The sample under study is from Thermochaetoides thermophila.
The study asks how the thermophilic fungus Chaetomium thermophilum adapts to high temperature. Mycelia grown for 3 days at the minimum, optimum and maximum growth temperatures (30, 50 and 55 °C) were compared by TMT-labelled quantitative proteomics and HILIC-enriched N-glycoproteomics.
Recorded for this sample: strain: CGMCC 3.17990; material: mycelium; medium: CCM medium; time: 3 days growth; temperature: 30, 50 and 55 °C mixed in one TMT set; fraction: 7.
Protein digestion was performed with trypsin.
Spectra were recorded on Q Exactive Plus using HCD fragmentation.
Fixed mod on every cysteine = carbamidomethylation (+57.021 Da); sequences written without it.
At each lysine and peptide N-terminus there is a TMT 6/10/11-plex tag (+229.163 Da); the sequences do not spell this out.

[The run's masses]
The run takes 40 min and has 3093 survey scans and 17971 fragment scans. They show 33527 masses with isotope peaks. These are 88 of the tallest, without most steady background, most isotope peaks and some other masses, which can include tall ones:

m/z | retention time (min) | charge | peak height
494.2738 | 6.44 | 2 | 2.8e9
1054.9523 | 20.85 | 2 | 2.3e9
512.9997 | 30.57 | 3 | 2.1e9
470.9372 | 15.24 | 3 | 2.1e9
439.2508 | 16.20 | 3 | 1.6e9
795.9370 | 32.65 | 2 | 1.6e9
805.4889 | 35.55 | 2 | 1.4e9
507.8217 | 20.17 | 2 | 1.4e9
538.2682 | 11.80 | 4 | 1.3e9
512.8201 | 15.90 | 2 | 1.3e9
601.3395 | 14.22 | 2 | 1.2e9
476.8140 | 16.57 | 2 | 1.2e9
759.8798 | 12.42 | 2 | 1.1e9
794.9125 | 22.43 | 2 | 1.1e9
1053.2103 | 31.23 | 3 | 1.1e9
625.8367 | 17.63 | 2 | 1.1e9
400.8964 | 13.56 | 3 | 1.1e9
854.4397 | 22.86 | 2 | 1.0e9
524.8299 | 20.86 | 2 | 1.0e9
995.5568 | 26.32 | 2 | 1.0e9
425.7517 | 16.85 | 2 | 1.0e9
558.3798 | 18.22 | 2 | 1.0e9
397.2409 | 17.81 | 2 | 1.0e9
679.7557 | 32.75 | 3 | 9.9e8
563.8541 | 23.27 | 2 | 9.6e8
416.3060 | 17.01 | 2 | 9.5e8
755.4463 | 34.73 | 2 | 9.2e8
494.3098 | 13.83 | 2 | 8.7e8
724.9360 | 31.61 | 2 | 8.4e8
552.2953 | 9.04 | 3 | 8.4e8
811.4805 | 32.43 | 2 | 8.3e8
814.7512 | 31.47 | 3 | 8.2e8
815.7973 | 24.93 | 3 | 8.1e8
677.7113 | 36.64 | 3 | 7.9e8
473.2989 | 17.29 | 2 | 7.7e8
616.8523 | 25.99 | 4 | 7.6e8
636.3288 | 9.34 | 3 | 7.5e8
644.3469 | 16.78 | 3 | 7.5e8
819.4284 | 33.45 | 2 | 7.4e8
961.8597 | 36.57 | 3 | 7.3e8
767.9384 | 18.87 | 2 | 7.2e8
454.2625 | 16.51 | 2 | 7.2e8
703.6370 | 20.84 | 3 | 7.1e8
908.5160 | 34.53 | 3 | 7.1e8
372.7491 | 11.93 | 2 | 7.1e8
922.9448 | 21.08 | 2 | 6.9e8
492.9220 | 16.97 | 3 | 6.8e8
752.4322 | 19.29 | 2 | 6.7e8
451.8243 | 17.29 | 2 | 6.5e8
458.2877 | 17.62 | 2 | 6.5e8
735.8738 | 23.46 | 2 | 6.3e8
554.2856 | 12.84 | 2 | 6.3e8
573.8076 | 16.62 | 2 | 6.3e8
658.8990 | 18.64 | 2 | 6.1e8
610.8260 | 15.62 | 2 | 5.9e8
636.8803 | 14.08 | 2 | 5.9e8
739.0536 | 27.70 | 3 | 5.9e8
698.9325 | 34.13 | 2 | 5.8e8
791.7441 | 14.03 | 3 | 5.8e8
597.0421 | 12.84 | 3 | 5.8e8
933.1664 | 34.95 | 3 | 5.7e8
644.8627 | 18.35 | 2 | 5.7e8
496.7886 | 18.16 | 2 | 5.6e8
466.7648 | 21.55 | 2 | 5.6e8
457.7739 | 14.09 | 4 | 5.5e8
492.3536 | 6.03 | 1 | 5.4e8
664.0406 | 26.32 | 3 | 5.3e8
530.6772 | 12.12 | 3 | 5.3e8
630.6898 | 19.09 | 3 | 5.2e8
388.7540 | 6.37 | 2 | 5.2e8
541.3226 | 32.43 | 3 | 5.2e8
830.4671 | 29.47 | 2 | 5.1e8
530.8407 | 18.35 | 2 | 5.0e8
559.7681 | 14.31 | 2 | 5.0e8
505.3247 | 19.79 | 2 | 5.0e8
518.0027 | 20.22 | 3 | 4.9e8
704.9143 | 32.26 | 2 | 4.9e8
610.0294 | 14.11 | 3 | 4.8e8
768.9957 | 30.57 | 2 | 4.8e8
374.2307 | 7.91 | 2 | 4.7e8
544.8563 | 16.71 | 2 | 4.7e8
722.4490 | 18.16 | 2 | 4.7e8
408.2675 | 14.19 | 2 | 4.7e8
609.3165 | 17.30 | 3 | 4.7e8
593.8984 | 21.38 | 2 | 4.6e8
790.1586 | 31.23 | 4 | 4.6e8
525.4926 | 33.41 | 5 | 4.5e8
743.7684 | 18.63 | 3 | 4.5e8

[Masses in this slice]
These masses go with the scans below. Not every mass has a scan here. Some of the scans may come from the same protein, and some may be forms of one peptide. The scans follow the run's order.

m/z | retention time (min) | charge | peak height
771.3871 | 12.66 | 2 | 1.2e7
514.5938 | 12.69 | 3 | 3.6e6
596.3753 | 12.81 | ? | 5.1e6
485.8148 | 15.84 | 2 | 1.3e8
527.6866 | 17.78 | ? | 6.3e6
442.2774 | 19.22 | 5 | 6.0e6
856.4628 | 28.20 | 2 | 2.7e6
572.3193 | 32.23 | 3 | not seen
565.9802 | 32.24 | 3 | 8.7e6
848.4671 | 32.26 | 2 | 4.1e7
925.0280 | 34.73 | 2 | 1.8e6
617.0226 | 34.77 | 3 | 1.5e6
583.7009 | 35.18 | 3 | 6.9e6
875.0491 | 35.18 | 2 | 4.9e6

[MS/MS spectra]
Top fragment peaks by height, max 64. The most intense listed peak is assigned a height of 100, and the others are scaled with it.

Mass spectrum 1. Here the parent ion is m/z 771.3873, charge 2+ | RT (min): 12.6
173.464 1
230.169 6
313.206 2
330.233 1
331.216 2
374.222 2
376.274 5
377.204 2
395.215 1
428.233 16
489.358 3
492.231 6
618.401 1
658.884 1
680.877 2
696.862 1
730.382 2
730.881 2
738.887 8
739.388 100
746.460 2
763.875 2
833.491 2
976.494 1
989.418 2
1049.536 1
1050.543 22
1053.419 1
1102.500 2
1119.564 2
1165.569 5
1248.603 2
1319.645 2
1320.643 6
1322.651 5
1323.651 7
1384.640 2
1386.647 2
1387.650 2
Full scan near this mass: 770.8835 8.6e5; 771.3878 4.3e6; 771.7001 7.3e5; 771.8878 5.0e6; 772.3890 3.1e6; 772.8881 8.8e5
Sequence: M(+15.99)N(+0.98)GCSGAELK (prob. 0.99)
Assigned peaks: whole tag at 230.169; y1 at 376.274; b1 at 377.204; b2-64 at 428.233; y2 at 489.358; b2 at 492.231; y3 at 618.401; precursor-64(2+) at 739.388; y5 at 746.460; y6 at 833.491; y7-17 at 976.494; b8-64 at 989.418; y8 at 1050.543; b8 at 1053.419; b9-64 at 1102.500; y9 at 1165.569

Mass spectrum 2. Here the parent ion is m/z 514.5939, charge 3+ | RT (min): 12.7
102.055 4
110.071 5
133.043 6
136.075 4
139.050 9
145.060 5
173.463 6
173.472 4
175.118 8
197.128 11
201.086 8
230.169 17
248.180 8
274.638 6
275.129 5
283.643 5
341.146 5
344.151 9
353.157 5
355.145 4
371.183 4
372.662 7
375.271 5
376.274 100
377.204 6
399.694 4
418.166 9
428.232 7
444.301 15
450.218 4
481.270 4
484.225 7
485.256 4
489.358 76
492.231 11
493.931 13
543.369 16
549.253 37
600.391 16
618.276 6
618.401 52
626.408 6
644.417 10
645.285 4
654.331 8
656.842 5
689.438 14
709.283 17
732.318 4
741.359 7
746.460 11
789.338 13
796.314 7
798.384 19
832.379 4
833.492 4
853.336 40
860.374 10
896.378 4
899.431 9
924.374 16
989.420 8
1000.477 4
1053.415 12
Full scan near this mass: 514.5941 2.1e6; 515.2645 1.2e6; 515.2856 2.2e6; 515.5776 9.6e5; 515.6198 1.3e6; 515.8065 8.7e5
The same neutral mass as scan 1, in a different charge state and at about the same time. The peaks in common include that scan's b1, b2, b8, y1, y2, y3, y5 and y6.
Sequence: M(+15.99)N(+0.98)GCSGAELK (prob. 0.99)
Assigned peaks: immonium E at 102.055; immonium C(cam) at 133.043; internal SG at 145.060; internal AE at 201.086; whole tag at 230.169; y1 at 376.274; b1 at 377.204; b2-64 at 428.232; b3-64 at 485.256; y2 at 489.358; b2 at 492.231; b3 at 549.253; y3-18 at 600.391; y3 at 618.401; b4-64 at 645.285; y4 at 689.438; b4 at 709.283; b5-64 at 732.318; y5 at 746.460; b6-64 at 789.338; b5 at 796.314; y6 at 833.492; b6 at 853.336; b7-64 at 860.374; a7 at 896.378; b7 at 924.374; b8-64 at 989.420; b8 at 1053.415

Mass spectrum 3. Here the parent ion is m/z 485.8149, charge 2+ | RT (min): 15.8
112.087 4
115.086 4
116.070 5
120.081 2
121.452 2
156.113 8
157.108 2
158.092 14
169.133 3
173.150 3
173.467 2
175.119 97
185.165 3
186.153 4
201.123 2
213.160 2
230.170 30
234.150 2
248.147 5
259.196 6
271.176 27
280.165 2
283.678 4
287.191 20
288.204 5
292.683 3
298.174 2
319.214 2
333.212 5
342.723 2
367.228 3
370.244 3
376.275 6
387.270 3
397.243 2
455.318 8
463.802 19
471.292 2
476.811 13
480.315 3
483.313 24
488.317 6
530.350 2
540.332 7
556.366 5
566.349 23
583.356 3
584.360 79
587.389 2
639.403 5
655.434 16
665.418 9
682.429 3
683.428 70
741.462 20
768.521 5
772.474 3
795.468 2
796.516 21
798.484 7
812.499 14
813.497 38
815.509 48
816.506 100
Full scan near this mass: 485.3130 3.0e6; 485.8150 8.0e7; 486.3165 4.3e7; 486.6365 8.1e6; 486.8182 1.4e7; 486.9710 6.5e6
Sequence: GPVTVLR (prob. 0.99)
Assigned peaks: immonium R-17 at 112.087; y1-18 at 157.108; y1-17 at 158.092; y1 at 175.119; internal VL-28 at 185.165; internal VT at 201.123; internal VL at 213.160; whole tag at 230.170; a1 at 259.196; y2-17 at 271.176; internal PVT-18 at 280.165; b1 at 287.191; y2 at 288.204; internal PVT at 298.174; y6(2+) at 342.723; y3-17 at 370.244; y3 at 387.270; internal PVTV at 397.243; a3 at 455.318; y4-17 at 471.292; precursor-18(2+) at 476.811; b3 at 483.313; y4 at 488.317; a4 at 556.366; b4-18 at 566.349; b4 at 584.360; y5 at 587.389; a5 at 655.434; b5-18 at 665.418; b5 at 683.428; a6 at 768.521; b6 at 796.516

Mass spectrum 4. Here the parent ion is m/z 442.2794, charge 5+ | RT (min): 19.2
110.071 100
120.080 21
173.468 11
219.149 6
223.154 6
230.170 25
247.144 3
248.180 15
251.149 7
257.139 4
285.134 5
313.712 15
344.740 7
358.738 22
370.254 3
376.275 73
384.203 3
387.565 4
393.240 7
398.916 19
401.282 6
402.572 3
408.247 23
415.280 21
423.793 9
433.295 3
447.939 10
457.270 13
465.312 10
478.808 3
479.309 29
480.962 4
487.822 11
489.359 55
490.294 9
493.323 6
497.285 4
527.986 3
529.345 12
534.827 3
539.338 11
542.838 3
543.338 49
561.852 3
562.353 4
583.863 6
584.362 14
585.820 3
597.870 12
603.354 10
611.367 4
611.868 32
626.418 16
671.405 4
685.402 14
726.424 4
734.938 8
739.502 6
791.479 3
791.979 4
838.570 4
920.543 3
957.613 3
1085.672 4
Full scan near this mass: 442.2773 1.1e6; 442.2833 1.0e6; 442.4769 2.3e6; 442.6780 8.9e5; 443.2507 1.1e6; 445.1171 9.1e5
Sequence: KELQQHFVLHLK (prob. 0.99)
Assigned peaks: immonium H at 110.071; immonium F at 120.080; internal FV-28 at 219.149; internal LH-28 at 223.154; whole tag at 230.170; internal FV at 247.144; internal LH at 251.149; internal HF-28 at 257.139; internal HF at 285.134; y3(2+) at 313.712; b2(2+) at 358.738; y4(2+) at 370.254; y1 at 376.275; internal HFV at 384.203; b6(3+) at 408.247; b3(2+) at 415.280; b7(3+) at 457.270; b4(2+) at 479.309; y2 at 489.359; b8(3+) at 490.294; y6(2+) at 493.323; internal HFVL at 497.285; b9(3+) at 527.986; b5-17(2+) at 534.827; b5(2+) at 543.338; y7(2+) at 561.852; y7(2+) isotope at 562.353; b6-17(2+) at 603.354; b11(3+) at 611.367; b6(2+) at 611.868; y3 at 626.418; b7(2+) at 685.402; b8-17(2+) at 726.424; b8(2+) at 734.938; y4 at 739.502; b9(2+) at 791.479; b9(2+) isotope at 791.979; y5 at 838.570; b4 at 957.613; b5 at 1085.672

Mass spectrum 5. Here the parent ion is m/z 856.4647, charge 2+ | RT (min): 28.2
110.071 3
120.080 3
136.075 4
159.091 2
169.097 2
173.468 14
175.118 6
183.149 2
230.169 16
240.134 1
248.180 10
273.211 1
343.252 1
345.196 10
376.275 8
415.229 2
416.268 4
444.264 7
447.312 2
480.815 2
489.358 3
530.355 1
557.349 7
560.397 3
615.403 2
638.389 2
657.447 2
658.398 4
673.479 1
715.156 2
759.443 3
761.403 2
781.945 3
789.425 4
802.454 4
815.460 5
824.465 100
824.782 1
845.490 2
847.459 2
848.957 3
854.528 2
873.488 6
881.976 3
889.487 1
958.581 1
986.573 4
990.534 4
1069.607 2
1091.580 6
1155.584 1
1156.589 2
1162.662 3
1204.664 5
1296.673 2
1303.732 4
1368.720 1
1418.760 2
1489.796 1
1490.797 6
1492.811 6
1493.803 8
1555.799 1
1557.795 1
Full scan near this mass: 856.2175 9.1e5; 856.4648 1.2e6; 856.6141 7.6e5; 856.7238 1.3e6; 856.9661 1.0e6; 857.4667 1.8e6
Sequence: DVLTTNLM(+15.99)FSGLR (prob. 0.99)
Assigned peaks: immonium F at 120.080; y1 at 175.118; whole tag at 230.169; b1 at 345.196; y4-17 at 415.229; a2 at 416.268; b2 at 444.264; b3 at 557.349; b4 at 658.398; b5 at 759.443; precursor-64(2+) at 824.465; a6 at 845.490; precursor-18(2+) at 847.459; b6 at 873.488; y8-64 at 889.487; a7 at 958.581; b7 at 986.573; y9-64 at 990.534; b8-64 at 1069.607; y10-64 at 1091.580; y10 at 1155.584; y10 isotope at 1156.589; y11-64 at 1204.664; y12-64 at 1303.732

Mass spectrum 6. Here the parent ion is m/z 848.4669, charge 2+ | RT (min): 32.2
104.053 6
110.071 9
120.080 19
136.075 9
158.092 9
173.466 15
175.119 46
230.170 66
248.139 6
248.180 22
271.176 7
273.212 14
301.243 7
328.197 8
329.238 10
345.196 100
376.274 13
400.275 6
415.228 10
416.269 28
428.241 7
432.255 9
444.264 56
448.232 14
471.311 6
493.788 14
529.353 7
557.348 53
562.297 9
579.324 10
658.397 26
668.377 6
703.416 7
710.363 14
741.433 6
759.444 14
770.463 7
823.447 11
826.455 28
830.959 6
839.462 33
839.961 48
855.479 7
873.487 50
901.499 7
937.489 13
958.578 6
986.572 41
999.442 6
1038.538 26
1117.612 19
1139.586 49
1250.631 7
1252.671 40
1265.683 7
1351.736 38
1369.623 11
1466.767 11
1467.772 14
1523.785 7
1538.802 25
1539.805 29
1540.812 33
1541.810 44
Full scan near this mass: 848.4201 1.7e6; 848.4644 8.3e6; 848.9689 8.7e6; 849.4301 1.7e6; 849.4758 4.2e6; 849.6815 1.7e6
Against scan 5, this peptide measures about 16.00 Da lighter. The peaks in common include that scan's b1, b2, b3, b4, b5, b6, b7 and y1. Moved by the same mass: that scan's y10 to 1139.586.
Sequence: DVLTTNLMFSGLR (prob. 0.99)
Assigned peaks: immonium M at 104.053; immonium F at 120.080; y1-17 at 158.092; y1 at 175.119; whole tag at 230.170; y2-17 at 271.176; y3-17 at 328.197; b1 at 345.196; y4-17 at 415.228; a2 at 416.269; y4 at 432.255; b2 at 444.264; a3 at 529.353; b3 at 557.348; y5-17 at 562.297; y5 at 579.324; b4 at 658.397; y6 at 710.363; b5-18 at 741.433; b5 at 759.444; y7 at 823.447; precursor-18(2+) at 839.462; precursor-17(2+) at 839.961; b6-18 at 855.479; b6 at 873.487; y8 at 937.489; a7 at 958.578; b7 at 986.572; y9 at 1038.538; b8 at 1117.612; y10 at 1139.586; y11 at 1252.671
Probable second peptide in the scan: VAAVEAMYADMAAR (2+, m/z 849.43): b2 at 400.275; y4 at 448.232; b3 at 471.311; b6 at 770.463; b7 at 901.499; y9 at 999.442; b10 at 1250.631; y13 at 1369.623

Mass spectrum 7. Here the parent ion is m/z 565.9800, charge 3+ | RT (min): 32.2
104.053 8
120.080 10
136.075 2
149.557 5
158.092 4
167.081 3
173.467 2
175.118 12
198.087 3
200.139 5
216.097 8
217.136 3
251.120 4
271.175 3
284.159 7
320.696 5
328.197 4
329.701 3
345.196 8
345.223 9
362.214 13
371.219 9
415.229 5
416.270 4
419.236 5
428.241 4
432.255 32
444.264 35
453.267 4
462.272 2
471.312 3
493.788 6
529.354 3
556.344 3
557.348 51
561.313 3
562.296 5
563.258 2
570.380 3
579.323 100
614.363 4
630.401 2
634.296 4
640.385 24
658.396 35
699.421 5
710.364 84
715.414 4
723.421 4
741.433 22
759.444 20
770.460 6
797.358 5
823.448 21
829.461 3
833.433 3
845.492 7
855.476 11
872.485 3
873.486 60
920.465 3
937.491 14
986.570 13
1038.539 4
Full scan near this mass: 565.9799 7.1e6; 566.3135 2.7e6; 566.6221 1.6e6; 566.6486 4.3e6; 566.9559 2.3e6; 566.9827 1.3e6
Same neutral mass as scan 6, in a different charge state and at about the same time. Shared peaks include scan 6's b7, y1, y4, y5, y6, y7, y8 and y9.
Sequence: DVLTTNLMFSGLR (prob. 0.99)
Assigned peaks: immonium M at 104.053; immonium F at 120.080; y1-17 at 158.092; y1 at 175.118; internal TN-18 at 198.087; internal TN at 216.097; y2-17 at 271.175; y3-17 at 328.197; b1 at 345.196; y3 at 345.223; y4-17 at 415.229; a2 at 416.270; y4 at 432.255; b2 at 444.264; a3 at 529.354; b3 at 557.348; y5-18 at 561.313; y5-17 at 562.296; y5 at 579.323; a4 at 630.401; b4-18 at 640.385; b4 at 658.396; y6 at 710.364; b5-18 at 741.433; b5 at 759.444; y7 at 823.448; a6 at 845.492; b6-18 at 855.476; b6 at 873.486; y8-17 at 920.465; y8 at 937.491; b7 at 986.570; y9 at 1038.539
Probable second peptide in the scan: VAAVEAMYADMAAR (3+, m/z 566.62): b3 at 471.312; y5 at 563.258; b4 at 570.380; y6 at 634.296; b5 at 699.421; b6 at 770.460; y7 at 797.358

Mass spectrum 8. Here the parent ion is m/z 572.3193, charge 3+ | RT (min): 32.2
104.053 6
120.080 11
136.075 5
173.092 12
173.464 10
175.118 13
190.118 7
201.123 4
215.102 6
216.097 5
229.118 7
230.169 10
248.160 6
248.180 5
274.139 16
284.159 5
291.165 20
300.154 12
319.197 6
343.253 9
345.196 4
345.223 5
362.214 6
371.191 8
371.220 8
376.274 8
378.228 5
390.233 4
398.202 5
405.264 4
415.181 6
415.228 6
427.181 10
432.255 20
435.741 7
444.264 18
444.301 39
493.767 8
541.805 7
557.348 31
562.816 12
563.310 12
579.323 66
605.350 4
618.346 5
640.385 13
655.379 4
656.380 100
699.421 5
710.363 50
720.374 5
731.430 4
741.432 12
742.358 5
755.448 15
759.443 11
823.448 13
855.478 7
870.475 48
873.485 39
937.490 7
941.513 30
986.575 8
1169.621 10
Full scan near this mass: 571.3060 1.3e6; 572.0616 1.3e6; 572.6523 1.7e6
Sequence: DVLTTNLM(+15.99)FSGLR with an M+3 precursor (prob. 0.90)
Assigned peaks: immonium M at 104.053; immonium F at 120.080; y1 at 175.118; whole tag at 230.169; b1 at 345.196; y3 at 345.223; y4-17 at 415.228; y4 at 432.255; b2 at 444.264; b3 at 557.348; y5 at 579.323; b4-18 at 640.385; b5-18 at 741.432; b5 at 759.443; b6-18 at 855.478; b6 at 873.485; b7 at 986.575

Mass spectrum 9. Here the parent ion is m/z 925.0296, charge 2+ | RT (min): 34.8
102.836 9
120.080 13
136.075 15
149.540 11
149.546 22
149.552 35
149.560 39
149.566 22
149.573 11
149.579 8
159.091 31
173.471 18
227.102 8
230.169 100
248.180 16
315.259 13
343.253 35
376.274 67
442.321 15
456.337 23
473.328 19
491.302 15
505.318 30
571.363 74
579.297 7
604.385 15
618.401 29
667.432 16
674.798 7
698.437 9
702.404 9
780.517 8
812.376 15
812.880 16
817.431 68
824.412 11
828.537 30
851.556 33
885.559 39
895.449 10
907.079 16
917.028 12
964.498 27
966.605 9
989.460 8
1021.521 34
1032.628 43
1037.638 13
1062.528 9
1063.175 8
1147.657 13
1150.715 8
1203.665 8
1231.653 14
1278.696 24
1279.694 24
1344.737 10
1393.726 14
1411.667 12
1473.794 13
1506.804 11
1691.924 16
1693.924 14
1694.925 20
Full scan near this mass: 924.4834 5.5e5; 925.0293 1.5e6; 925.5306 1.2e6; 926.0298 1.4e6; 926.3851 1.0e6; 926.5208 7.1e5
Sequence: LLDMDFGPILEK (prob. 0.99)
Assigned peaks: immonium F at 120.080; whole tag at 230.169; a1 at 315.259; b1 at 343.253; y1 at 376.274; b2 at 456.337; y2 at 505.318; b3 at 571.363; y3 at 618.401; b4 at 702.404; b5 at 817.431; y5 at 828.537; y6 at 885.559; b6 at 964.498; b7 at 1021.521; y7 at 1032.628; y8 at 1147.657; a9 at 1203.665; b9 at 1231.653; y9 at 1278.696; y9 isotope at 1279.694; b10 at 1344.737; y10 at 1393.726; b11 at 1473.794; y11 at 1506.804

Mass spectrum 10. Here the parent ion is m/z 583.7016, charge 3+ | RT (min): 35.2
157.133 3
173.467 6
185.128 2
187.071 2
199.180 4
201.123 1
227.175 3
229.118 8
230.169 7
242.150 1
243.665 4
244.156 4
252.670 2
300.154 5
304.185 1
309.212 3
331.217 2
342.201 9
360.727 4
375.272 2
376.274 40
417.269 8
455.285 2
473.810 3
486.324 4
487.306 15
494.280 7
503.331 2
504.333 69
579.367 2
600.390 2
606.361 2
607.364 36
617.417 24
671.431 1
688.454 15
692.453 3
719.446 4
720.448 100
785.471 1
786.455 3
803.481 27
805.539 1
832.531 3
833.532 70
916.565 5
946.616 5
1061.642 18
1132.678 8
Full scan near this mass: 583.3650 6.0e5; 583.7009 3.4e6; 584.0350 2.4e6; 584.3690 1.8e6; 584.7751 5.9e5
Sequence: TYLLLIDALQK (prob. 0.99)
Assigned peaks: internal AL-28 at 157.133; internal AL at 185.128; internal DA at 187.071; internal LL-28 at 199.180; internal ID-28 at 201.123; internal LL at 227.175; internal ID at 229.118; whole tag at 230.169; internal LQ at 242.150; y2-17(2+) at 244.156; y2(2+) at 252.670; internal IDA at 300.154; y3(2+) at 309.212; b1 at 331.217; internal LID at 342.201; y1 at 376.274; internal LLID at 455.285; y2-18 at 486.324; y2-17 at 487.306; b2 at 494.280; y2 at 504.333; a3 at 579.367; y3-17 at 600.390; b3 at 607.364; y3 at 617.417; y4-17 at 671.431; y4 at 688.454; a4 at 692.453; b4 at 720.448; y5-18 at 785.471; y5-17 at 786.455; y5 at 803.481; a5 at 805.539; b5 at 833.532; y6 at 916.565; b6 at 946.616; b7 at 1061.642; b8 at 1132.678

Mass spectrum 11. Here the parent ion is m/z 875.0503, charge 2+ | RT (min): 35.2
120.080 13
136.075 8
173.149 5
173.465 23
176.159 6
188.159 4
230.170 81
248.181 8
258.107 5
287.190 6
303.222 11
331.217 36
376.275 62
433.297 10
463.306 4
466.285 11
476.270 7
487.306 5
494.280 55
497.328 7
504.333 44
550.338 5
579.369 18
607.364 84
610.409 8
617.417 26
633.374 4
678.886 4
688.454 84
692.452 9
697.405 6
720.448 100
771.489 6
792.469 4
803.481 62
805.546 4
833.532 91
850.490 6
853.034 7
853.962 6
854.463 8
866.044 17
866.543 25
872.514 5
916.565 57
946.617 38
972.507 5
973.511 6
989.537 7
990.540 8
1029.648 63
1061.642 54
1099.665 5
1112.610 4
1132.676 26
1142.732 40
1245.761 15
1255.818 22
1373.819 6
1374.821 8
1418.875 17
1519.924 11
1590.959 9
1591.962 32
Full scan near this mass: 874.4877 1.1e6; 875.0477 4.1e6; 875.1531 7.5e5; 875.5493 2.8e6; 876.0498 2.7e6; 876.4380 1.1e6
The same neutral mass as scan 10, at another charge and at about the same time. The peaks in common include that scan's b7, b8, y1, y2, y3, y4, y5 and y6.
Sequence: TYLLLIDALQK (prob. 0.99)
Assigned peaks: immonium Y at 136.075; whole tag at 230.170; a1 at 303.222; b1 at 331.217; y1 at 376.275; a2 at 466.285; b2-18 at 476.270; y2-17 at 487.306; b2 at 494.280; y2 at 504.333; a3 at 579.369; b3 at 607.364; y3 at 617.417; y4 at 688.454; a4 at 692.452; b4 at 720.448; y5 at 803.481; b5 at 833.532; precursor-18(2+) at 866.044; precursor-18(2+) isotope at 866.543; y6 at 916.565; b6 at 946.617; y7 at 1029.648; b7 at 1061.642; b8 at 1132.676; y8 at 1142.732; b9 at 1245.761; y9 at 1255.818; b10 at 1373.819; b10 isotope at 1374.821; y10 at 1418.875

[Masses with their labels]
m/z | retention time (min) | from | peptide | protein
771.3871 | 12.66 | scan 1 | M(+15.99)N(+0.98)GCSGAELK | 26S proteasome regulatory subunit 8 homolog (G0RYS1)
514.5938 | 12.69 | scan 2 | M(+15.99)N(+0.98)GCSGAELK | 26S proteasome regulatory subunit 8 homolog (G0RYS1)
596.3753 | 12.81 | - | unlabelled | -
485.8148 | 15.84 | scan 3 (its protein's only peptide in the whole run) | GPVTVLR | Uncharacterized protein (G0S7T6) (rests on one peptide)
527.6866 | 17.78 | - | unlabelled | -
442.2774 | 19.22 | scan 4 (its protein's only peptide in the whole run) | KELQQHFVLHLK | NDT80 domain-containing protein (G0SG81) (rests on one peptide)
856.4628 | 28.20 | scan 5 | DVLTTNLM(+15.99)FSGLR | Translocase of outer membrane 40 kDa subunit (G0S7S2)
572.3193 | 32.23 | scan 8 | DVLTTNLM(+15.99)FSGLR with an M+3 precursor | Translocase of outer membrane 40 kDa subunit (G0S7S2)
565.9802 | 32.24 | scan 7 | DVLTTNLMFSGLR | Translocase of outer membrane 40 kDa subunit (G0S7S2)
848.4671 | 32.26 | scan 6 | DVLTTNLMFSGLR | Translocase of outer membrane 40 kDa subunit (G0S7S2)
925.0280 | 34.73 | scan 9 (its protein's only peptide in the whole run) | LLDMDFGPILEK | ATP-dependent rRNA helicase rrp3-like protein (G0S731) (rests on one peptide)
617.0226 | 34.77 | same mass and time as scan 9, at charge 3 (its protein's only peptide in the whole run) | LLDMDFGPILEK | ATP-dependent rRNA helicase rrp3-like protein (G0S731) (rests on one peptide)
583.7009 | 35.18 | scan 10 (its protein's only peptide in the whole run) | TYLLLIDALQK | Oxidoreductase-like protein (G0S300) (rests on one peptide)
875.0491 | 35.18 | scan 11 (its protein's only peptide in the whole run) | TYLLLIDALQK | Oxidoreductase-like protein (G0S300) (rests on one peptide)